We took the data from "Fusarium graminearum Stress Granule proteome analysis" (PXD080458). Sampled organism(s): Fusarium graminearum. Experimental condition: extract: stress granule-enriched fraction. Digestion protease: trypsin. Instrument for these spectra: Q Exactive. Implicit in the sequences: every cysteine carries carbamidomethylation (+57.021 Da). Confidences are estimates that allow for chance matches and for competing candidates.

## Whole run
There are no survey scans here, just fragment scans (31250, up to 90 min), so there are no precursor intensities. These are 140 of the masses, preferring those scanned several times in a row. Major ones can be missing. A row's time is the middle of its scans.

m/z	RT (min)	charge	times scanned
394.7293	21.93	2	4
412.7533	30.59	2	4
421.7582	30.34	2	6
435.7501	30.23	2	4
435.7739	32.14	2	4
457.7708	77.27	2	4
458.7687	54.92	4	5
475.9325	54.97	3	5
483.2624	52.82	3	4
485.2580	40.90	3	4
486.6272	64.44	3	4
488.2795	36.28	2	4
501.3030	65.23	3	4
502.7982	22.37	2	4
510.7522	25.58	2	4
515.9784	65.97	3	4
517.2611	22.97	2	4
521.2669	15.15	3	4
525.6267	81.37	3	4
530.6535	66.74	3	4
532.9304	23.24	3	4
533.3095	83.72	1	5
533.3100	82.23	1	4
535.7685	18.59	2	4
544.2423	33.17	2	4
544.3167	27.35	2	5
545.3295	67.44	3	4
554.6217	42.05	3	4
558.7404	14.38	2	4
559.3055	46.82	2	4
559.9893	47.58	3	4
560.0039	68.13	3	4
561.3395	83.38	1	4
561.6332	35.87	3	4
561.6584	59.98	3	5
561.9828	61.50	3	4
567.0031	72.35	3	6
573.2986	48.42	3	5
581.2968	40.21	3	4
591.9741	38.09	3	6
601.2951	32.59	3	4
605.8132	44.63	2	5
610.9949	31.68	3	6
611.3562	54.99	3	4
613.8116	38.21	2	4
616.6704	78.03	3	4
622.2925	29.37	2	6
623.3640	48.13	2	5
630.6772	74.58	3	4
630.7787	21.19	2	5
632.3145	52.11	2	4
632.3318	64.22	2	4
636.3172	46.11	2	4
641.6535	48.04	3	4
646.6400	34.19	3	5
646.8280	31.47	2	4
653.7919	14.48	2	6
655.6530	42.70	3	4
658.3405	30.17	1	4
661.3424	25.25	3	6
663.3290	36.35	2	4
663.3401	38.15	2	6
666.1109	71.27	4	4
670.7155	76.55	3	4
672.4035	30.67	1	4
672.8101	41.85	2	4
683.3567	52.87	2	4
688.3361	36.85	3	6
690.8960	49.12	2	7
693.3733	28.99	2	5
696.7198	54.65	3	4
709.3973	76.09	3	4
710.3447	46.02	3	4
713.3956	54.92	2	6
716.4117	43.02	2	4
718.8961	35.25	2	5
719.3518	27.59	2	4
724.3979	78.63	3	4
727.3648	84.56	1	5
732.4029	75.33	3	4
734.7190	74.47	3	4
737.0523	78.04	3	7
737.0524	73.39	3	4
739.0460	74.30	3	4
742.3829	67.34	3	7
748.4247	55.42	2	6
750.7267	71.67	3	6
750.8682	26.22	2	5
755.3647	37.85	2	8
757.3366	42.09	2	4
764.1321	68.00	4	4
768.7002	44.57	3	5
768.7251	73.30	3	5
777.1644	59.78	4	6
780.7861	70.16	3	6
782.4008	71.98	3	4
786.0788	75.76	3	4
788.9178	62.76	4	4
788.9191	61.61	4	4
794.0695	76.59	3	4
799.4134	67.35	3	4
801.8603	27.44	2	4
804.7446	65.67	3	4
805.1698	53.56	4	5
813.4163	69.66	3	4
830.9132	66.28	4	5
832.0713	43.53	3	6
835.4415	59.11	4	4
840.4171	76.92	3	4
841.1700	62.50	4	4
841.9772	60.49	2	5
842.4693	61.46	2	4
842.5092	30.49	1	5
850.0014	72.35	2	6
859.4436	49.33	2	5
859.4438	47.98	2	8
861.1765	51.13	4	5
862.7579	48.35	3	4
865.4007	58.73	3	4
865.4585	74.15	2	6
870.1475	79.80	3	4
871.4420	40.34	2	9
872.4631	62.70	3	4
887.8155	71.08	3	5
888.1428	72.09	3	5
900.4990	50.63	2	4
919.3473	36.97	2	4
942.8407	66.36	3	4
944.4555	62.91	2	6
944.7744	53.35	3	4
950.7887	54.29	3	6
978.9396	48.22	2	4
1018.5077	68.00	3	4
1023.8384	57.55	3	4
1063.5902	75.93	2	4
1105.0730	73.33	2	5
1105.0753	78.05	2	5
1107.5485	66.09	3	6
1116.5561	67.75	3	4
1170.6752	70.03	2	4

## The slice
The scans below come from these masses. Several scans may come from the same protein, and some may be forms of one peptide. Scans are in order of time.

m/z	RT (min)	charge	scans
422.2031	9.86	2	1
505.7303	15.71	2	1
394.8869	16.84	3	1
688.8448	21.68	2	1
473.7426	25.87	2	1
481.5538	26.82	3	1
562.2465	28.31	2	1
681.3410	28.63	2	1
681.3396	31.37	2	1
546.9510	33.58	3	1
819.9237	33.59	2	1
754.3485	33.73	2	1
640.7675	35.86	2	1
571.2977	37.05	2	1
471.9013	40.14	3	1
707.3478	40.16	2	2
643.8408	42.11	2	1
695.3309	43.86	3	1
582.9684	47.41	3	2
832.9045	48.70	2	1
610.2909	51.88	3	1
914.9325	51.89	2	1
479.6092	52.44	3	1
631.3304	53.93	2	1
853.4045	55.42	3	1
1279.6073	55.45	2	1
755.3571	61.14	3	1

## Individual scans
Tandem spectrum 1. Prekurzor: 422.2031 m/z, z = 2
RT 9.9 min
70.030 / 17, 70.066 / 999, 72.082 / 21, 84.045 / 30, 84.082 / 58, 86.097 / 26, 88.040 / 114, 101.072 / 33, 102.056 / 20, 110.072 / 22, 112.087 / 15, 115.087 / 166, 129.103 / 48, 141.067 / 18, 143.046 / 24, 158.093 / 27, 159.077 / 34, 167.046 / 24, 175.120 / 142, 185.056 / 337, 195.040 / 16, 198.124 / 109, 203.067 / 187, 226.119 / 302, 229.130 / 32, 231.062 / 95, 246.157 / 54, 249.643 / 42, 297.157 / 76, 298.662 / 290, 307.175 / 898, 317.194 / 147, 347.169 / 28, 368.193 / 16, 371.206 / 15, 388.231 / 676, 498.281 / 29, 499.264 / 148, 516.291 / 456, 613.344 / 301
Putative IDs:
1. DDPQAAAR | 99%
Assigned peaks: 70.066 immonium P; 84.045 immonium Q-17; 88.040 a1; 101.072 immonium Q; 112.087 immonium R-17; 158.093 y1-17; 175.120 y1; 198.124 int. PQ-28; 203.067 a2; 226.119 int. PQ; 229.130 y2-17; 231.062 b2; 246.157 y2; 297.157 int. PQA; 298.662 y6-17^2; 307.175 y6^2; 317.194 y3; 368.193 int. PQAA; 371.206 y4-17; 388.231 y4; 499.264 y5-17; 516.291 y5; 613.344 y6

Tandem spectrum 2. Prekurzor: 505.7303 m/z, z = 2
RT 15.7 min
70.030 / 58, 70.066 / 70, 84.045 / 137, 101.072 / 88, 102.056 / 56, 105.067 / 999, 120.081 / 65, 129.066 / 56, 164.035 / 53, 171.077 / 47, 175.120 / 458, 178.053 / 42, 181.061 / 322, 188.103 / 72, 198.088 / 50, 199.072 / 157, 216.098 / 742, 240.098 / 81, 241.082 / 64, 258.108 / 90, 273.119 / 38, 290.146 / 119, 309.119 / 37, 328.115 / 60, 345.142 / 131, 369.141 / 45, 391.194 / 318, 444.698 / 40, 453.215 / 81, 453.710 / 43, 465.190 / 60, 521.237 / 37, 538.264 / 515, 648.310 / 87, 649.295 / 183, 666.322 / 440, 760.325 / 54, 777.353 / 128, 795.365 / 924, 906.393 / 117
Putative IDs:
1. SQEQFTDR | 99%
Assigned peaks: 84.045 immonium E-18; 101.072 immonium Q; 102.056 immonium E; 120.081 immonium F; 175.120 y1; 188.103 a2; 198.088 b2-18; 199.072 b2-17; 216.098 b2; 240.098 int. QE-18; 258.108 int. QE; 273.119 y2-17; 290.146 y2; 328.115 b3-17; 345.142 b3; 391.194 y3; 453.215 y7-18^2; 521.237 y4-17; 538.264 y4; 648.310 y5-18; 649.295 y5-17; 666.322 y5; 777.353 y6-18; 795.365 y6; 906.393 y7-17

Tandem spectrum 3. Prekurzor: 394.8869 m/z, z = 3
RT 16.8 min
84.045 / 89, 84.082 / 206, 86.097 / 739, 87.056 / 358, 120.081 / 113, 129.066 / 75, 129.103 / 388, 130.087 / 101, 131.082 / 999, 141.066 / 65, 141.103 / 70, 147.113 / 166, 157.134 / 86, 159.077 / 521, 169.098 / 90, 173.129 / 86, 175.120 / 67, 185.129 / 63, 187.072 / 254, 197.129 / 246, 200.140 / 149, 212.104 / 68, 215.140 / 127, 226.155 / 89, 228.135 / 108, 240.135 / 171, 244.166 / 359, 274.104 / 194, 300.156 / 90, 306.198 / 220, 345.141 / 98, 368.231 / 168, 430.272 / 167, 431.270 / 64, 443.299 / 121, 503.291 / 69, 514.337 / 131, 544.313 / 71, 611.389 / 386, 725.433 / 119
Putative IDs: none found

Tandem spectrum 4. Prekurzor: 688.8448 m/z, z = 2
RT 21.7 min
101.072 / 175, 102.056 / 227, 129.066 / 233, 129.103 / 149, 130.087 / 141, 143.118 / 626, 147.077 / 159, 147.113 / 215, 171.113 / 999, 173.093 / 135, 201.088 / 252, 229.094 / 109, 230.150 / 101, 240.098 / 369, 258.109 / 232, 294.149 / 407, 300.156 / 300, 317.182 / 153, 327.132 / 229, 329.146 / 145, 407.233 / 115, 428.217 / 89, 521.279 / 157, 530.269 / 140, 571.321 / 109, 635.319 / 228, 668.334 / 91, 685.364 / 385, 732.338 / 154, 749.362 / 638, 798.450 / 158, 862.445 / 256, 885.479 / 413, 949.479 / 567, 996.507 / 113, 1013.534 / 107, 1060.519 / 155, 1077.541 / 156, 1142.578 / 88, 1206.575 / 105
Putative IDs:
1. VAEQSINNNLM[Oxidation]K | 99%
Assigned peaks: 101.072 immonium Q; 102.056 immonium E; 129.103 y1-18; 130.087 y1-17; 143.118 a2; 147.113 y1; 171.113 b2; 173.093 int. AE-28; 201.088 int. AE; 229.094 int. NN; 230.150 y2-64; 240.098 int. EQ-18; 258.109 int. EQ; 294.149 y2; 300.156 b3; 329.146 int. AEQ; 407.233 y3; 428.217 b4; 521.279 y4; 530.269 y9-18^2; 571.321 y5-64; 635.319 y5; 685.364 y6-64; 732.338 y6-17; 749.362 y6; 798.450 y7-64; 862.445 y7; 885.479 y8-64; 949.479 y8; 1013.534 y9-64; 1060.519 y9-17; 1077.541 y9; 1142.578 y10-64; 1206.575 y10

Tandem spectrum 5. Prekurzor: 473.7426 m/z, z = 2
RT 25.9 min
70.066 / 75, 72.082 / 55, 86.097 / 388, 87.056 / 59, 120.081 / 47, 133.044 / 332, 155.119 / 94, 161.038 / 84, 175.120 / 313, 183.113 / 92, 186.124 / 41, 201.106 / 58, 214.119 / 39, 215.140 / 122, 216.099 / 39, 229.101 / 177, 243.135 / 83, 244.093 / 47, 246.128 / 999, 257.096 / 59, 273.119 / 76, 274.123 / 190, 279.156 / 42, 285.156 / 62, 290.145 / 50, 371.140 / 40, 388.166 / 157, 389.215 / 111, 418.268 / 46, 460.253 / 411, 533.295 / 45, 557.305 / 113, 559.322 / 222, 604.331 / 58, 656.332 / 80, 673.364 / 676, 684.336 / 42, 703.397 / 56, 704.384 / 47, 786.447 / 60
Putative IDs:
1. CLNVAVDR | 99%
Assigned peaks: 72.082 immonium V; 86.097 immonium L/I; 87.056 immonium N; 133.044 a1; 175.120 y1; 186.124 int. NV-28; 214.119 int. NV; 246.128 a2; 273.119 y2-17; 274.123 b2; 285.156 int. NVA; 290.145 y2; 371.140 b3-17; 388.166 b3; 389.215 y3; 460.253 y4; 559.322 y5; 656.332 y6-17; 673.364 y6; 786.447 y7

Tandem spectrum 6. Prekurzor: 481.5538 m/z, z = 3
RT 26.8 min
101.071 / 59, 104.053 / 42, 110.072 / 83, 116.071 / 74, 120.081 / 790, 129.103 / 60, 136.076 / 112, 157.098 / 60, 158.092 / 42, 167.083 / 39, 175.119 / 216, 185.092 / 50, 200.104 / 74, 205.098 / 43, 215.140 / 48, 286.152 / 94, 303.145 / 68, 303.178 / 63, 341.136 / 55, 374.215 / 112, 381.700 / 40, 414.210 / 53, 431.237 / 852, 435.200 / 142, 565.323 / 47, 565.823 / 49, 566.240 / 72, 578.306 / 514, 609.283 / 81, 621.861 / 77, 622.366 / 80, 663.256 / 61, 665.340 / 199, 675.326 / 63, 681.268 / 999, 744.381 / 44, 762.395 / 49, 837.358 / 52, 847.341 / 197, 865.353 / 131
Putative IDs:
1. YRDMDPSFGAQR | 99%
Assigned peaks: 101.071 immonium Q; 104.053 immonium M; 120.081 immonium F; 136.076 immonium Y; 157.098 int. PS-28; 158.092 y1-17; 167.083 int. PS-18; 175.119 y1; 185.092 int. PS; 200.104 int. AQ; 205.098 int. FG; 286.152 y2-17; 303.145 b2-17; 303.178 y2; 341.136 b5^2; 374.215 y3; 381.700 y7^2; 414.210 y4-17; 431.237 y4; 435.200 b3; 566.240 b4; 578.306 y5; 663.256 b5-18; 665.340 y6; 681.268 b5; 744.381 y7-18; 762.395 y7; 837.358 a7; 847.341 b7-18; 865.353 b7

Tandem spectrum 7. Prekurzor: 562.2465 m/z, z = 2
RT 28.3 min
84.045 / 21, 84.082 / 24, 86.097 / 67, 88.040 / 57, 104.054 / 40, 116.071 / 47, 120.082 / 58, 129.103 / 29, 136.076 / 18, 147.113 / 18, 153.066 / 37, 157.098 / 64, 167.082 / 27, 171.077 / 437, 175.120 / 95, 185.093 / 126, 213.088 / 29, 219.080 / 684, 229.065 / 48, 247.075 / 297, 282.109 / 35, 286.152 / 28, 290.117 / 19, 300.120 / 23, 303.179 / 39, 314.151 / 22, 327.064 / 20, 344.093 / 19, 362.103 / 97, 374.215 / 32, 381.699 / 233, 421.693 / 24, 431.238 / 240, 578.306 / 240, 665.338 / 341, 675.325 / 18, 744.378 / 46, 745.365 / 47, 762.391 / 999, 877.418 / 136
Against scan 6, this peptide measures about 319.16 Da lighter. The peaks in common include scan 6's y1, y2, y3, y4, y5, y6, y7 and y7^2. Shifted by that mass: scan 6's b4 to 247.075 (b2 here), b5 to 362.103 (b3 here).
Putative IDs:
1. DMDPSFGAQR | 99%
Assigned peaks: 84.045 immonium Q-17; 88.040 a1; 104.054 immonium M; 120.082 immonium F; 157.098 int. PS-28; 167.082 int. PS-18; 175.120 y1; 185.093 int. PS; 213.088 int. DP; 219.080 a2; 229.065 b2-18; 247.075 b2; 282.109 int. DPS-18; 286.152 y2-17; 300.120 int. DPS; 303.179 y2; 344.093 b3-18; 362.103 b3; 374.215 y3; 381.699 y7^2; 431.238 y4; 578.306 y5; 665.338 y6; 744.378 y7-18; 745.365 y7-17; 762.391 y7; 877.418 y8

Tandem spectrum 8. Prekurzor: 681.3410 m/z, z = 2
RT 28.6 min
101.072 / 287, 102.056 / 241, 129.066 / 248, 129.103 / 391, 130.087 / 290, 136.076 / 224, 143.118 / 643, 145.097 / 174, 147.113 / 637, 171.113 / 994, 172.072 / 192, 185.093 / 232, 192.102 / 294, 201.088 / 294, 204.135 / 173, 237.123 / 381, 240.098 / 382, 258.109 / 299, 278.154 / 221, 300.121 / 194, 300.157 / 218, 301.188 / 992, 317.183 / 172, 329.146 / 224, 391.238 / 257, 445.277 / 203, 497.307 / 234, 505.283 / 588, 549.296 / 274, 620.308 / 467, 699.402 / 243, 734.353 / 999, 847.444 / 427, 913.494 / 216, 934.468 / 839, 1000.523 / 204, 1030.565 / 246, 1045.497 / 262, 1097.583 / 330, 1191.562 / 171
Against scan 4, this peptide measures about 15.01 Da lighter. Recurring here: that scan's b2, b3 and y1. Shifted by that mass: scan 4's y5 to 620.308, y6 to 734.353, y7 to 847.444, y8 to 934.468, y10 to 1191.562.
Putative IDs:
1. VAEQSINN[Deamidated]NLMK | 85%
2. VAEQSINNN[Deamidated]LMK | 10%
Same sequence; the site is what is uncertain.
Assigned peaks, taking the likeliest candidate: 101.072 immonium Q; 102.056 immonium E; 129.103 y1-18; 130.087 y1-17; 143.118 a2; 147.113 y1; 171.113 b2; 201.088 int. AE; 240.098 int. EQ-18; 258.109 int. EQ; 278.154 y2; 300.157 b3; 329.146 int. AEQ; 391.238 y3; 505.283 y4; 620.308 y5; 734.353 y6; 847.444 y7; 934.468 y8; 1045.497 y9-17; 1191.562 y10

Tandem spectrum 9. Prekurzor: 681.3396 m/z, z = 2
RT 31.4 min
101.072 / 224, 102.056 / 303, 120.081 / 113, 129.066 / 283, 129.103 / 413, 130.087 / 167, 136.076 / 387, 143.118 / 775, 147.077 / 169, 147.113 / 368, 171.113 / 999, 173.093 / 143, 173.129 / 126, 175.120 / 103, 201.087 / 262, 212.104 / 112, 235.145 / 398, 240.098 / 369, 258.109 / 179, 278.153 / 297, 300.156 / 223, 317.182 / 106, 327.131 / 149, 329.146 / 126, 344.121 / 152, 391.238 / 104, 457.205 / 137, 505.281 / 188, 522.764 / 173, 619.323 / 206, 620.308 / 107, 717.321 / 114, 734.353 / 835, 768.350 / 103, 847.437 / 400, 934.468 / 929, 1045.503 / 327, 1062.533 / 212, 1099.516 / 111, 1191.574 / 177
The same precursor as scan 8, but 3 min later. Recurring here: that scan's y2, y3, y4, y5, y6, y7, y8 and y10.
Putative IDs:
1. VAEQSINN[Deamidated]NLMK | 60%
2. VAEQSIN[Deamidated]NNLMK | 35%
Same sequence; the site is what is uncertain.
Assigned peaks, taking the likeliest candidate: 101.072 immonium Q; 102.056 immonium E; 129.103 y1-18; 130.087 y1-17; 143.118 a2; 147.113 y1; 171.113 b2; 173.093 int. AE-28; 201.087 int. AE; 240.098 int. EQ-18; 258.109 int. EQ; 278.153 y2; 300.156 b3; 329.146 int. AEQ; 344.121 int. NN[Deamidated]N; 391.238 y3; 457.205 int. INN[Deamidated]N; 505.281 y4; 522.764 y9-18^2; 620.308 y5; 717.321 y6-17; 734.353 y6; 847.437 y7; 934.468 y8; 1045.503 y9-17; 1062.533 y9; 1191.574 y10

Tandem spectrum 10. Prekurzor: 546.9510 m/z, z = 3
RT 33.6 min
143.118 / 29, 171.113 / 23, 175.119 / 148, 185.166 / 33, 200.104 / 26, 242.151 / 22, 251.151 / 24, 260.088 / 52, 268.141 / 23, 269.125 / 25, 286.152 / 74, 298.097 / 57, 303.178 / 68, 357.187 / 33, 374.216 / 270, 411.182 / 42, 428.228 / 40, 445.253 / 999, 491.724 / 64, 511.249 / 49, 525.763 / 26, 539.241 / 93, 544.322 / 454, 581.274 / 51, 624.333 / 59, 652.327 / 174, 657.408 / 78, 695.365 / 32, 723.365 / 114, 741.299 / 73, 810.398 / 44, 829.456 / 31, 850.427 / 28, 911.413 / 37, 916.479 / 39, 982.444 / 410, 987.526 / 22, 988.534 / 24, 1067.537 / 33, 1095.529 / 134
Putative IDs:
1. AGICHLASGDLVAAQR | 99%
Assigned peaks: 143.118 int. GI-28; 171.113 int. GI; 175.119 y1; 200.104 int. AQ; 242.151 b3; 251.151 int. HL; 260.088 int. SGD; 286.152 y2-17; 298.097 int. CH; 303.178 y2; 357.187 y3-17; 374.216 y3; 411.182 int. ICH; 428.228 y4-17; 445.253 y4; 491.724 b10^2; 511.249 a5; 539.241 b5; 544.322 y5; 624.333 a6; 652.327 b6; 657.408 y6; 695.365 a7; 723.365 b7; 810.398 b8; 829.456 y8; 916.479 y9; 982.444 b10; 987.526 y10; 988.534 y10 13C; 1067.537 a11; 1095.529 b11

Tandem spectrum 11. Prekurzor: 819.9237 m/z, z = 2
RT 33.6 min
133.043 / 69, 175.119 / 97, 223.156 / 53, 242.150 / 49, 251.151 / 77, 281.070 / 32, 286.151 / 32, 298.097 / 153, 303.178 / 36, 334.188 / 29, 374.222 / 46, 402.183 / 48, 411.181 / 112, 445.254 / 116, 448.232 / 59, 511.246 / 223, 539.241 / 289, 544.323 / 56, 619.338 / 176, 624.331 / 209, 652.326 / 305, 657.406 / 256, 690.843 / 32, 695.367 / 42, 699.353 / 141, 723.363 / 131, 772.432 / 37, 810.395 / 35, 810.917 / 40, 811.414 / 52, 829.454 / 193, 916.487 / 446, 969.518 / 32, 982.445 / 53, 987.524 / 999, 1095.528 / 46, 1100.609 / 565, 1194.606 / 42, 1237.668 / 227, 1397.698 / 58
Same neutral mass as scan 10, in a different charge state and at about the same time. The peaks in common include scan 10's y1, y2, y4, y5, y6, y8, y9 and y10.
Putative IDs:
1. AGICHLASGDLVAAQR | 99%
Assigned peaks: 133.043 immonium C(cam); 175.119 y1; 223.156 int. HL-28; 242.150 b3; 251.151 int. HL; 286.151 y2-17; 298.097 int. CH; 303.178 y2; 402.183 b4; 411.181 int. ICH; 445.254 y4; 511.246 a5; 539.241 b5; 544.323 y5; 619.338 y12^2; 624.331 a6; 652.326 b6; 657.406 y6; 690.843 y13-17^2; 695.367 a7; 699.353 y13^2; 723.363 b7; 772.432 y7; 810.395 b8; 810.917 prec-18^2; 811.414 prec-17^2; 829.454 y8; 916.487 y9; 969.518 y10-18; 982.445 b10; 987.524 y10; 1095.528 b11; 1100.609 y11; 1194.606 b12; 1237.668 y12; 1397.698 y13

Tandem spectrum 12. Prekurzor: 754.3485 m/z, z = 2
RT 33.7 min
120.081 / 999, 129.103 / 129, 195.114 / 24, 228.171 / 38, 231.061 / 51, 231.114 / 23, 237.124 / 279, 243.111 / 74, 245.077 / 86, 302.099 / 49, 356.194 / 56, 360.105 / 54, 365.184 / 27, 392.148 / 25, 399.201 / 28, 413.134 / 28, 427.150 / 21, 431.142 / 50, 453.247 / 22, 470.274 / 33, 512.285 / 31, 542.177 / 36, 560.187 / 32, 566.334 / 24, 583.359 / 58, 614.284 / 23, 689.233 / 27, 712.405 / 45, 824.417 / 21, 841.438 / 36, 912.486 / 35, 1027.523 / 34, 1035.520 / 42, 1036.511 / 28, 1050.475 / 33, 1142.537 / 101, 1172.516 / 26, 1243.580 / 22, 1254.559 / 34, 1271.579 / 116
Putative IDs:
1. VKNQIEEADDEFA | 98%
Assigned peaks: 120.081 immonium F; 228.171 b2; 231.061 int. DD; 237.124 y2; 243.111 int. NQ; 245.077 int. DE; 302.099 int. ADD; 356.194 int. NQI; 360.105 int. DDE; 392.148 int. DEF; 431.142 int. EADD; 453.247 b4-17; 470.274 b4; 566.334 b5-17; 583.359 b5; 712.405 b6; 824.417 b7-17; 841.438 b7; 912.486 b8; 1142.537 b10; 1243.580 a11; 1254.559 b11-17; 1271.579 b11

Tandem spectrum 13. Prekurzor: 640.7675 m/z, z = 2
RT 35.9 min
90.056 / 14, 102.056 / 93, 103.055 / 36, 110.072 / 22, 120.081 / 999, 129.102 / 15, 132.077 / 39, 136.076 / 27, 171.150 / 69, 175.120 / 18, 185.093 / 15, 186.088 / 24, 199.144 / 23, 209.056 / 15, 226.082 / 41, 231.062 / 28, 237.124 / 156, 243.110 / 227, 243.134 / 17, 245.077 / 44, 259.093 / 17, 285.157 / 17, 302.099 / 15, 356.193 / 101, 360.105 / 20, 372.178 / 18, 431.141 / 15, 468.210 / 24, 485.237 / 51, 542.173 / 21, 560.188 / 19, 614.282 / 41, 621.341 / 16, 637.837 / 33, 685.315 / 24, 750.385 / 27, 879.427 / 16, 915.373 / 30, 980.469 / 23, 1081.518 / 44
Against scan 12, the neutral mass is about 227.16 Da lighter. Shared peaks include scan 12's y2. Shifted by that mass: that scan's b4 to 243.110 (b2 here), b5 to 356.193 (b3 here), b6 to 485.237 (b4 here), b7 to 614.282 (b5 here), b8 to 685.315 (b6 here).
Putative IDs:
1. NQIEEADDEFA | 99%
Assigned peaks: 90.056 y1; 102.056 immonium E; 120.081 immonium F; 226.082 b2-17; 231.062 int. DD; 237.124 y2; 243.110 b2; 243.134 int. IE; 245.077 int. DE; 259.093 int. EE; 302.099 int. ADD; 356.193 b3; 360.105 int. DDE; 372.178 int. IEE; 431.141 int. EADD; 468.210 b4-17; 485.237 b4; 614.282 b5; 685.315 b6; 915.373 b8

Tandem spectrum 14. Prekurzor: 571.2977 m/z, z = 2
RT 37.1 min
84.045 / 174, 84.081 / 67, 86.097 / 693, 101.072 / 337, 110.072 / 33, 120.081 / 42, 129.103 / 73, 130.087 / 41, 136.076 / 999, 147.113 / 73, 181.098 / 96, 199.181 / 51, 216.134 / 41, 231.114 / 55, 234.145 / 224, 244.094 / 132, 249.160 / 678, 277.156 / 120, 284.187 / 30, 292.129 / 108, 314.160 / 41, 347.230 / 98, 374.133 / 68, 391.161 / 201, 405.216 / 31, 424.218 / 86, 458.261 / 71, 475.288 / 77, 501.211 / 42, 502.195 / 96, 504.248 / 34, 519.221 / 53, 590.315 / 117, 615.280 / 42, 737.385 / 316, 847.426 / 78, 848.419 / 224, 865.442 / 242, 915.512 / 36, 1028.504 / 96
Putative IDs:
1. LYQFDQISK | 99%
Assigned peaks: 84.045 immonium Q-17; 84.081 immonium K-17; 86.097 immonium L/I; 101.072 immonium Q; 120.081 immonium F; 129.103 y1-18; 130.087 y1-17; 136.076 immonium Y; 147.113 y1; 216.134 y2-18; 234.145 y2; 244.094 int. DQ; 249.160 a2; 277.156 b2; 292.129 int. YQ; 347.230 y3; 391.161 int. QFD; 405.216 b3; 424.218 y7-18^2; 458.261 y4-17; 475.288 y4; 504.248 int. FDQI; 519.221 int. QFDQ; 590.315 y5; 737.385 y6; 847.426 y7-18; 848.419 y7-17; 865.442 y7; 1028.504 y8

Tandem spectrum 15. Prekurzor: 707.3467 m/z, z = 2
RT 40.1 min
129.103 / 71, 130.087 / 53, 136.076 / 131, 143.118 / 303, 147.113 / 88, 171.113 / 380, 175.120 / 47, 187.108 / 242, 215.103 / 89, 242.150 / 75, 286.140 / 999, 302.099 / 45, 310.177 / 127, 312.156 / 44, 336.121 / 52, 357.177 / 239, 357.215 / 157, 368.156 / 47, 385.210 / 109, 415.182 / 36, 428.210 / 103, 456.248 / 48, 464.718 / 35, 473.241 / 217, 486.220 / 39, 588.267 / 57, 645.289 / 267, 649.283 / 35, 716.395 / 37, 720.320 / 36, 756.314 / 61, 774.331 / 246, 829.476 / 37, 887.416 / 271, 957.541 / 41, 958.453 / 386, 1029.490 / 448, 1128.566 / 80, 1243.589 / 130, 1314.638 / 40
Putative IDs:
1. VADVAALEGDYYK | 99%
Assigned peaks: 129.103 y1-18; 130.087 y1-17; 136.076 immonium Y; 143.118 a2; 147.113 y1; 171.113 b2; 187.108 int. DV-28; 215.103 int. DV; 242.150 int. VAA; 286.140 b3; 302.099 int. EGD; 310.177 y2; 336.121 int. GDY; 357.177 int. ADVA; 357.215 a4; 385.210 b4; 415.182 int. LEGD; 456.248 b5; 473.241 y3; 588.267 y4; 645.289 y5; 756.314 y6-18; 774.331 y6; 887.416 y7; 958.453 y8; 1029.490 y9; 1128.566 y10; 1243.589 y11

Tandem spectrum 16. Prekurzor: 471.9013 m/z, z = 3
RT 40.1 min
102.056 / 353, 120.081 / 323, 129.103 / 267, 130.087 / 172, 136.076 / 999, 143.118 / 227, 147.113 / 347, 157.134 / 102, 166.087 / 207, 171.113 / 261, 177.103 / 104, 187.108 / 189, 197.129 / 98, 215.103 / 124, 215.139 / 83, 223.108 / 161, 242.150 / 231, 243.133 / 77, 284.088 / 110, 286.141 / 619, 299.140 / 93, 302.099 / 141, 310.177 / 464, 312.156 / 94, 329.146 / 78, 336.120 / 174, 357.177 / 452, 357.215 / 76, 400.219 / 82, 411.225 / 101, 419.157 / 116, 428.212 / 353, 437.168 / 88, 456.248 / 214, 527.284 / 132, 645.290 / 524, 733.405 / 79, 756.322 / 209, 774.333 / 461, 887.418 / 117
Same neutral mass as scan 15, in a different charge state and at about the same time. Recurring here: that scan's b2, b3, b5, y1, y2, y5, y6 and y7.
Putative IDs:
1. VADVAALEGDYYK | 99%
Assigned peaks: 102.056 immonium E; 129.103 y1-18; 130.087 y1-17; 136.076 immonium Y; 143.118 a2; 147.113 y1; 171.113 b2; 187.108 int. DV-28; 215.103 int. DV; 215.139 int. LE-28; 242.150 int. VAA; 243.133 int. LE; 284.088 int. EGD-18; 286.141 b3; 302.099 int. EGD; 310.177 y2; 336.120 int. GDY; 357.177 int. ADVA; 456.248 b5; 527.284 b6; 645.290 y5; 756.322 y6-18; 774.333 y6; 887.418 y7

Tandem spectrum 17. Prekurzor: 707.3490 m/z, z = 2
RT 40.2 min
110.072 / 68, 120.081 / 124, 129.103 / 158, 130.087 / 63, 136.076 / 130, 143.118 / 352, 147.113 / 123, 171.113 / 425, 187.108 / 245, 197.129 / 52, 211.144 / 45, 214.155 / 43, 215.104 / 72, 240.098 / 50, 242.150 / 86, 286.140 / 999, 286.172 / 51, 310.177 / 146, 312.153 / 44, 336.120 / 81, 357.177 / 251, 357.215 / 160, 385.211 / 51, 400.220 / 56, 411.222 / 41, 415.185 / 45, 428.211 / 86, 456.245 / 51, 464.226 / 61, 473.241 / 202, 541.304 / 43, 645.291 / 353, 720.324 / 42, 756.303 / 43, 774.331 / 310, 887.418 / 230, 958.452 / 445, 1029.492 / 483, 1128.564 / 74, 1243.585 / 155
The same neutral mass as scan 16, in a different charge state and at about the same time. Recurring here: that scan's b2, b3, b5, y1, y2, y5, y6 and y7.
Putative IDs:
1. VADVAALEGDYYK | 99%
Assigned peaks: 129.103 y1-18; 130.087 y1-17; 136.076 immonium Y; 143.118 a2; 147.113 y1; 171.113 b2; 187.108 int. DV-28; 215.104 int. DV; 242.150 int. VAA; 286.140 b3; 310.177 y2; 336.120 int. GDY; 357.177 int. ADVA; 357.215 a4; 385.211 b4; 415.185 int. LEGD; 456.245 b5; 473.241 y3; 645.291 y5; 774.331 y6; 887.418 y7; 958.452 y8; 1029.492 y9; 1128.564 y10; 1243.585 y11

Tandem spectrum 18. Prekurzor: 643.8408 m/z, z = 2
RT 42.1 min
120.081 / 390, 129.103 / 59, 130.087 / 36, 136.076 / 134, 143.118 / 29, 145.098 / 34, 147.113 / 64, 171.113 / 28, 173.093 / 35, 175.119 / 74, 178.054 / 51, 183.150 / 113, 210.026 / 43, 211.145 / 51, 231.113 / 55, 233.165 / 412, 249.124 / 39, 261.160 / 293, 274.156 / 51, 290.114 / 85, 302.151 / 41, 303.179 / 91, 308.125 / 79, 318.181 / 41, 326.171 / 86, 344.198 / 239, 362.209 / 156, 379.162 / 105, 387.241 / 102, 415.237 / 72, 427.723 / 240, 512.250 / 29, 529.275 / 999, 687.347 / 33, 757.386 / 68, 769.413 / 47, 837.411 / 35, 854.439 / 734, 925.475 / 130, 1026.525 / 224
Putative IDs:
1. LFTAPIDPEGAR | 99%
Assigned peaks: 120.081 immonium F; 145.098 int. TA-28; 173.093 int. TA; 175.119 y1; 183.150 int. PI-28; 211.145 int. PI; 231.113 int. FT-18; 233.165 a2; 249.124 int. FT; 261.160 b2; 303.179 y3; 326.171 int. PID; 344.198 b3-18; 362.209 b3; 415.237 b4-18; 427.723 y8^2; 512.250 y5-17; 529.275 y5; 757.386 y7; 837.411 y8-17; 854.439 y8; 925.475 y9; 1026.525 y10

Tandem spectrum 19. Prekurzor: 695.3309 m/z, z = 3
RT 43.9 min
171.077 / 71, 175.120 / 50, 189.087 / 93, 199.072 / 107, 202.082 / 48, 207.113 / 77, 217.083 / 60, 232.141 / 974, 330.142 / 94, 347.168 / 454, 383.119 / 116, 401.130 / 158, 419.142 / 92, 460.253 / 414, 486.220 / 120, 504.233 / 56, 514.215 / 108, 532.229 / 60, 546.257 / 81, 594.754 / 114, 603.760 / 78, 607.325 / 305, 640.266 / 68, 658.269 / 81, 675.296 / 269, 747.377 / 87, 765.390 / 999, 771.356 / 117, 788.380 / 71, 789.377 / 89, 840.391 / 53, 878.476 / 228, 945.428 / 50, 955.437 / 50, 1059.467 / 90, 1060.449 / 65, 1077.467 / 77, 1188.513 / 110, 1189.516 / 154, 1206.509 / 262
Putative IDs: unassigned

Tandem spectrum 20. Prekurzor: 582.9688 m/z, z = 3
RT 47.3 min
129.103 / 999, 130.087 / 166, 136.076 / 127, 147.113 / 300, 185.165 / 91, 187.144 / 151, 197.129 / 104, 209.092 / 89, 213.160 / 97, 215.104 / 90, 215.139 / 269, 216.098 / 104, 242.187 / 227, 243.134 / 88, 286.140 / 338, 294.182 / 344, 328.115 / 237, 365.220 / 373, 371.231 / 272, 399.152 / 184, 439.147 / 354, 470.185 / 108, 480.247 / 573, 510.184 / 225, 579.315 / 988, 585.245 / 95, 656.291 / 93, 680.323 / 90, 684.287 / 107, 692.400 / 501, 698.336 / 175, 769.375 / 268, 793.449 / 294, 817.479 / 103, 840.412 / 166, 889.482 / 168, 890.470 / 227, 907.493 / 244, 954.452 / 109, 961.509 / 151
Putative IDs:
1. LKEPDDAANTLVDAFK | 99%
Assigned peaks: 129.103 y1-18; 130.087 y1-17; 147.113 y1; 185.165 int. LV-28; 187.144 int. TL-28; 197.129 int. TL-18; 213.160 int. LV; 215.104 int. VD; 215.139 int. TL; 216.098 int. NT; 242.187 b2; 286.140 int. VDA; 294.182 y2; 328.115 int. PDD; 365.220 y3; 371.231 b3; 399.152 int. PDDA; 480.247 y4; 579.315 y5; 680.323 b6-18; 692.400 y6; 698.336 b6; 769.375 b7; 793.449 y7; 840.412 b8; 889.482 y8-18; 890.470 y8-17; 907.493 y8; 954.452 b9; 961.509 y9-17

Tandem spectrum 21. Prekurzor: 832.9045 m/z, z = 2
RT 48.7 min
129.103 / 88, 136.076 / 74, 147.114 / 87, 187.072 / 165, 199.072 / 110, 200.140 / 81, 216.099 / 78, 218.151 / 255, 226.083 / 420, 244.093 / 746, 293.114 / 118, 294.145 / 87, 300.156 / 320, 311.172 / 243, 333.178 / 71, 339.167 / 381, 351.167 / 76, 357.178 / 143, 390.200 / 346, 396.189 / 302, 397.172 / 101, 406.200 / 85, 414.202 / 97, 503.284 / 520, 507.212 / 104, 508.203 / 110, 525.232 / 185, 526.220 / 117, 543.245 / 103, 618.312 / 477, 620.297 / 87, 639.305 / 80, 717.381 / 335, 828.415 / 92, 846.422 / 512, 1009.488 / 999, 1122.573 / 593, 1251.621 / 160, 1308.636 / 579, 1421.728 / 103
Putative IDs:
1. ENLGELYEVDLGDAK | 99%
Assigned peaks: 129.103 y1-18; 136.076 immonium Y; 147.114 y1; 187.072 int. GE; 200.140 y2-18; 216.099 a2; 218.151 y2; 226.083 b2-18; 244.093 b2; 293.114 int. YE; 300.156 int. LGE; 333.178 y3; 339.167 b3-18; 357.178 b3; 390.200 y4; 396.189 b4-18; 397.172 b4-17; 406.200 int. ELY; 414.202 b4; 503.284 y5; 507.212 int. YEVD; 525.232 b5-18; 526.220 b5-17; 543.245 b5; 618.312 y6; 639.305 b6-17; 717.381 y7; 828.415 y8-18; 846.422 y8; 1009.488 y9; 1122.573 y10; 1251.621 y11; 1308.636 y12; 1421.728 y13

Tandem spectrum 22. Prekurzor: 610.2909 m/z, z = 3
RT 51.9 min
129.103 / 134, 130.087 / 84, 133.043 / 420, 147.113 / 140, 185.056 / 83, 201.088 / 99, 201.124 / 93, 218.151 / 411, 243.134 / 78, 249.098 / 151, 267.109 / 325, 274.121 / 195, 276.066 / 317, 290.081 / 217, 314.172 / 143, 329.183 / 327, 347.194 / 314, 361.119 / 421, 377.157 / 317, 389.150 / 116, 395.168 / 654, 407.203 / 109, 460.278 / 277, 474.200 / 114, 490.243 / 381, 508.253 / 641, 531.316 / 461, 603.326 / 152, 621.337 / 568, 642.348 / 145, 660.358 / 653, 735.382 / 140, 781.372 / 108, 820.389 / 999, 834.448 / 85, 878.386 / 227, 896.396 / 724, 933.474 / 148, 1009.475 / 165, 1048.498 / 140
Putative IDs:
1. EHQLLCDLCEAIEAK | 99%
Assigned peaks: 129.103 y1-18; 130.087 y1-17; 133.043 immonium C(cam); 147.113 y1; 201.088 int. EA; 201.124 y2-17; 218.151 y2; 243.134 int. IE; 249.098 b2-18; 267.109 b2; 274.121 int. LC; 276.066 int. CD; 290.081 int. CE; 314.172 int. EAI; 329.183 y3-18; 347.194 y3; 361.119 int. CEA; 377.157 b3-18; 389.150 int. LCD; 395.168 b3; 460.278 y4; 474.200 int. LCEA; 490.243 b4-18; 508.253 b4; 531.316 y5; 603.326 b5-18; 621.337 b5; 642.348 y6-18; 660.358 y6; 781.372 b6; 820.389 y7; 878.386 b7-18; 896.396 b7; 933.474 y8; 1009.475 b8; 1048.498 y9

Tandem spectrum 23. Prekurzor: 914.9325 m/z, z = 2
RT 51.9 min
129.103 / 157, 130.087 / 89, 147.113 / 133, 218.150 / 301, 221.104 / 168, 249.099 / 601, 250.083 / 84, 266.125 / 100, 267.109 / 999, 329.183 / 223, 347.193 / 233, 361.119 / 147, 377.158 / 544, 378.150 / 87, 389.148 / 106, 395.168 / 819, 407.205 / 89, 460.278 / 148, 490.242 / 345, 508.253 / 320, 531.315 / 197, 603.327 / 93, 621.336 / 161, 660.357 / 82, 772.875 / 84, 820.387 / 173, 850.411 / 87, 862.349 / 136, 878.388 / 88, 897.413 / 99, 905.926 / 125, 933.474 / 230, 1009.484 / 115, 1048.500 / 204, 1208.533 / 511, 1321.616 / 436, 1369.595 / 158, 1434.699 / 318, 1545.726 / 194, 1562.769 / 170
The same neutral mass as scan 22, at another charge and at about the same time. Recurring here: scan 22's y2, y3, y4, y5, y6, y7, y8 and y9.
Putative IDs:
1. EHQLLCDLCEAIEAK | 99%
Assigned peaks: 129.103 y1-18; 130.087 y1-17; 147.113 y1; 218.150 y2; 249.099 b2-18; 266.125 int. HQ; 267.109 b2; 329.183 y3-18; 347.193 y3; 361.119 int. CEA; 377.158 b3-18; 389.148 int. LCD; 395.168 b3; 460.278 y4; 490.242 b4-18; 508.253 b4; 531.315 y5; 603.327 b5-18; 621.336 b5; 660.357 y6; 772.875 y13-18^2; 820.387 y7; 850.411 y14^2; 878.388 b7-18; 905.926 prec-18^2; 933.474 y8; 1009.484 b8; 1048.500 y9; 1208.533 y10; 1321.616 y11; 1369.595 b11; 1434.699 y12; 1545.726 y13-17; 1562.769 y13

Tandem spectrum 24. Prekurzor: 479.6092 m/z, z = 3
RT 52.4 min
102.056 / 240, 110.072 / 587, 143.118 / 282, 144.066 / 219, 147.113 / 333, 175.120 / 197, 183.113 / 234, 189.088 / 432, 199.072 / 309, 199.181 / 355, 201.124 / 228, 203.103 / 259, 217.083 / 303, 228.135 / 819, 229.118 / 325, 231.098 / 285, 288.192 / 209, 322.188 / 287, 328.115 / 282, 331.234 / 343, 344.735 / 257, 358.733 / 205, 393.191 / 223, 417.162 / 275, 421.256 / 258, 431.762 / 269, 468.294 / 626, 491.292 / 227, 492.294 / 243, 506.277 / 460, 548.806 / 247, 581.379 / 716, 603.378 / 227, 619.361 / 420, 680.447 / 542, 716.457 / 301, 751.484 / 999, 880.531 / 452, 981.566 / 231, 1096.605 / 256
Putative IDs:
1. GGLLDTEAVIHALK | 99%
Assigned peaks: 102.056 immonium E; 110.072 immonium H; 147.113 y1; 189.088 int. DT-28; 199.072 int. DT-18; 201.124 int. LD-28; 203.103 int. TE-28; 217.083 int. DT; 228.135 b3; 229.118 int. LD; 231.098 int. TE; 322.188 int. IHA; 331.234 y3; 417.162 int. DTEA; 421.256 int. AVIH; 431.762 y8-18^2; 468.294 y4; 491.292 y9^2; 548.806 y10^2; 581.379 y5; 680.447 y6; 751.484 y7; 880.531 y8; 1096.605 y10
Apparently also in the isolation window: HVRPLIVLLMSR, 3+, precursor 478.63. Ions: 175.120 y1; 393.191 y3; 506.277 y4; 603.378 b5; 619.361 y5; 716.457 b6

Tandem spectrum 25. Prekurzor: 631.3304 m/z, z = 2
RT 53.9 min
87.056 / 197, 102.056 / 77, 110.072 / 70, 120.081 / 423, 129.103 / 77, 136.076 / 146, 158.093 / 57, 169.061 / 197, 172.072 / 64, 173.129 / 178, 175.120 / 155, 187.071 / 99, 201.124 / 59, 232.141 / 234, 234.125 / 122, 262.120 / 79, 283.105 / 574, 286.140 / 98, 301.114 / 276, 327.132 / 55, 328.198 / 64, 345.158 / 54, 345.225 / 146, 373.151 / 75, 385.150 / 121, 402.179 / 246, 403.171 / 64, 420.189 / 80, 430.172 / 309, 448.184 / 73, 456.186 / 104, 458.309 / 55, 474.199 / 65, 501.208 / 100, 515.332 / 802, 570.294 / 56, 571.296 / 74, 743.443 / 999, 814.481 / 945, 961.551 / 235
Putative IDs:
1. EGNFALDGLLGR | 99%
Assigned peaks: 87.056 immonium N; 102.056 a1; 120.081 immonium F; 158.093 y1-17; 169.061 b2-18; 172.072 int. GN; 175.120 y1; 187.071 b2; 232.141 y2; 234.125 int. NF-28; 262.120 int. NF; 283.105 b3-18; 286.140 int. LDG; 301.114 b3; 328.198 y3-17; 345.225 y3; 420.189 a4; 430.172 b4-18; 448.184 b4; 458.309 y4; 501.208 b5-18; 515.332 y5; 743.443 y7; 814.481 y8; 961.551 y9

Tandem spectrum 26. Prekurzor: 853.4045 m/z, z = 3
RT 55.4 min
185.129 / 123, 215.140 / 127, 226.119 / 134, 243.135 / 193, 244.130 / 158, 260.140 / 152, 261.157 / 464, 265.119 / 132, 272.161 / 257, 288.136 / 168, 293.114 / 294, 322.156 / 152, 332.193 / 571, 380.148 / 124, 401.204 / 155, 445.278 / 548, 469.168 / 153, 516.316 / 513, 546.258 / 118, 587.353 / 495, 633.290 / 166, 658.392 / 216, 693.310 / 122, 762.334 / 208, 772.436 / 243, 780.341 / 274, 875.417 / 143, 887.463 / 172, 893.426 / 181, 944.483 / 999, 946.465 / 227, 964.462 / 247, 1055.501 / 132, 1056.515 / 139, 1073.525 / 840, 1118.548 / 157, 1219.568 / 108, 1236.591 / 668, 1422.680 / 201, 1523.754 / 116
Putative IDs:
1. SAIESYELAATWYEGDNAAALANK | 98%
Assigned peaks: 185.129 int. AI; 215.140 int. IE-28; 243.135 int. IE; 244.130 y2-17; 260.140 int. TW-28; 261.157 y2; 265.119 int. YE-28; 272.161 b3; 288.136 int. TW; 293.114 int. YE; 332.193 y3; 380.148 int. ESY; 401.204 b4; 445.278 y4; 516.316 y5; 587.353 y6; 633.290 b6-18; 658.392 y7; 762.334 b7-18; 772.436 y8; 780.341 b7; 875.417 b8-18; 887.463 y9; 893.426 b8; 944.483 y10; 964.462 b9; 1073.525 y11; 1118.548 b11-18; 1219.568 y12-17; 1236.591 y12; 1422.680 y13

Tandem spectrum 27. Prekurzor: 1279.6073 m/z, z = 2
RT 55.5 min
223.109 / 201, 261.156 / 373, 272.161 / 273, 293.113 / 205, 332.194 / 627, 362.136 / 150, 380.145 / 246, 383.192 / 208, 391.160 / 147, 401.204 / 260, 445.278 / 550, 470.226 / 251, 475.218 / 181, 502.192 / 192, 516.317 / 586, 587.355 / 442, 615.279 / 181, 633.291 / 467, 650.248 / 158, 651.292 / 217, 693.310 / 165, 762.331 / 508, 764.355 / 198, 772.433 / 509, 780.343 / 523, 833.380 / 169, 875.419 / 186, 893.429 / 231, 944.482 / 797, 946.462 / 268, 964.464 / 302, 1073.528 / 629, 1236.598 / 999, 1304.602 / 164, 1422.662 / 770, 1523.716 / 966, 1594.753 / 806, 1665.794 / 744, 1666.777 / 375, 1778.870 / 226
Same neutral mass as scan 26, at another charge and at about the same time. Shared peaks include scan 26's y4, y5, y6, y8, y10, y11, y12 and y13.
Putative IDs:
1. SAIESYELAATWYEGDNAAALANK | 99%
Assigned peaks: 261.156 y2; 272.161 b3; 293.113 int. YE; 332.194 y3; 362.136 int. ESY-18; 380.145 int. ESY; 383.192 b4-18; 401.204 b4; 445.278 y4; 470.226 b5-18; 516.317 y5; 587.355 y6; 633.291 b6-18; 762.331 b7-18; 772.433 y8; 780.343 b7; 875.419 b8-18; 893.429 b8; 944.482 y10; 946.462 b9-18; 964.464 b9; 1073.528 y11; 1236.598 y12; 1422.662 y13; 1523.716 y14; 1594.753 y15; 1665.794 y16; 1778.870 y17

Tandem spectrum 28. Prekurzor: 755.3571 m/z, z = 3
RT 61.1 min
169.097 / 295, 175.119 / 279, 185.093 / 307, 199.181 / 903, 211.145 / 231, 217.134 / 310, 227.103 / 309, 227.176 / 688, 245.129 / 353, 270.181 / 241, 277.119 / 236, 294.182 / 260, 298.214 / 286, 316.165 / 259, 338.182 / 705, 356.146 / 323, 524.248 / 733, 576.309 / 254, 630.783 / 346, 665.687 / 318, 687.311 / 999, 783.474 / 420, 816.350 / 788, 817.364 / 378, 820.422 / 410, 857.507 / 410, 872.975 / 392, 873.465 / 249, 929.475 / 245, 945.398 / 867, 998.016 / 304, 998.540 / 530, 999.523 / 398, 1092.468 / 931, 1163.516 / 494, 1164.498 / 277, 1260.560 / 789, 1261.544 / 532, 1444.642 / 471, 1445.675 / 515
Putative IDs:
1. LLAYDPFPSPAFEEYGEYR | 99%
Assigned peaks: 169.097 int. PA; 175.119 y1; 185.093 int. PS; 199.181 a2; 217.134 int. PF-28; 227.176 b2; 245.129 int. PF; 277.119 int. FE; 298.214 b3; 316.165 int. PAF; 338.182 y2; 524.248 y4; 576.309 b5; 630.783 y10^2; 687.311 y5; 816.350 y6; 820.422 b7; 945.398 y7; 1092.468 y8; 1163.516 y9; 1260.560 y10; 1444.642 y12

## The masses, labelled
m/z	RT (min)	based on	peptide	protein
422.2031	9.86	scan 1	DDPQAAAR	Vesicular-fusion protein sec17 (A0A4U9F9Y6)
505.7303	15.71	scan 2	SQEQFTDR	Vesicular-fusion protein sec17 (A0A4U9F9Y6)
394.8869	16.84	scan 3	unknown	-
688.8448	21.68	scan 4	VAEQSINNNLM[Oxidation]K	Vesicular-fusion protein sec17 (A0A4U9F9Y6)
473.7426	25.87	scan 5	CLNVAVDR	Vesicular-fusion protein sec17 (A0A4U9F9Y6)
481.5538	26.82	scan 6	YRDMDPSFGAQR	Vesicular-fusion protein sec17 (A0A4U9F9Y6)
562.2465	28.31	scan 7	DMDPSFGAQR	Vesicular-fusion protein sec17 (A0A4U9F9Y6)
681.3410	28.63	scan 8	VAEQSINN[Deamidated]NLMK (site uncertain)	Vesicular-fusion protein sec17 (A0A4U9F9Y6)
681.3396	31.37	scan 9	VAEQSINN[Deamidated]NLMK (site uncertain)	Vesicular-fusion protein sec17 (A0A4U9F9Y6)
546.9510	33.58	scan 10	AGICHLASGDLVAAQR	Vesicular-fusion protein sec17 (A0A4U9F9Y6)
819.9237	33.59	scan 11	AGICHLASGDLVAAQR	Vesicular-fusion protein sec17 (A0A4U9F9Y6)
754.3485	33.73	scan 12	VKNQIEEADDEFA	Vesicular-fusion protein sec17 (A0A4U9F9Y6)
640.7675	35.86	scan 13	NQIEEADDEFA	Vesicular-fusion protein sec17 (A0A4U9F9Y6)
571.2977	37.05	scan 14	LYQFDQISK	Vesicular-fusion protein sec17 (A0A4U9F9Y6)
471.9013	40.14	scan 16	VADVAALEGDYYK	Vesicular-fusion protein sec17 (A0A4U9F9Y6)
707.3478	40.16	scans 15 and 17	VADVAALEGDYYK	Vesicular-fusion protein sec17 (A0A4U9F9Y6)
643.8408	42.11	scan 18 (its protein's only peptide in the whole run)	LFTAPIDPEGAR	Carboxylic ester hydrolase (A0A9N8WXC3) (rests on one peptide)
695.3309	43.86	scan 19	unknown	-
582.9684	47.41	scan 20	LKEPDDAANTLVDAFK	Vesicular-fusion protein sec17 (A0A4U9F9Y6)
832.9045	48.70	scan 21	ENLGELYEVDLGDAK	Vesicular-fusion protein sec17 (A0A4U9F9Y6)
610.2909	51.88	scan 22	EHQLLCDLCEAIEAK	Vesicular-fusion protein sec17 (A0A4U9F9Y6)
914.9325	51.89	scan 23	EHQLLCDLCEAIEAK	Vesicular-fusion protein sec17 (A0A4U9F9Y6)
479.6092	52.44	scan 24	GGLLDTEAVIHALK	Uncharacterized protein (A0A2H3G3K4)
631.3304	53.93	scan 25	EGNFALDGLLGR	Uncharacterized protein (A0A2H3G3K4)
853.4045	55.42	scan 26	SAIESYELAATWYEGDNAAALANK	Vesicular-fusion protein sec17 (A0A4U9F9Y6)
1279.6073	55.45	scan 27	SAIESYELAATWYEGDNAAALANK	Vesicular-fusion protein sec17 (A0A4U9F9Y6)
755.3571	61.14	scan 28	LLAYDPFPSPAFEEYGEYR	Uncharacterized protein (A0A2H3G3K4)

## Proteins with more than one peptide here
- Scans 1, 2, 4, 5, 6, 7, 8, 9, 10, 11, 12, 13, 14, 15, 16, 17, 20, 21, 22, 23, 26 and 27: 15 peptides of Vesicular-fusion protein sec17 (FUG_LOCUS356266, A0A4U9F9Y6, Gibberella zeae). These scans cover residues 158-173, 178-193, 208-246, 251-263, 271-282, 292-307, 312-355 and 367-379 of its 379 residues.
- Scans 24, 25 and 28: 3 peptides of Uncharacterized protein (FUG_LOCUS511588, A0A2H3G3K4, Gibberella zeae). These scans cover residues 133-144, 174-192 and 238-251 of its 348 residues.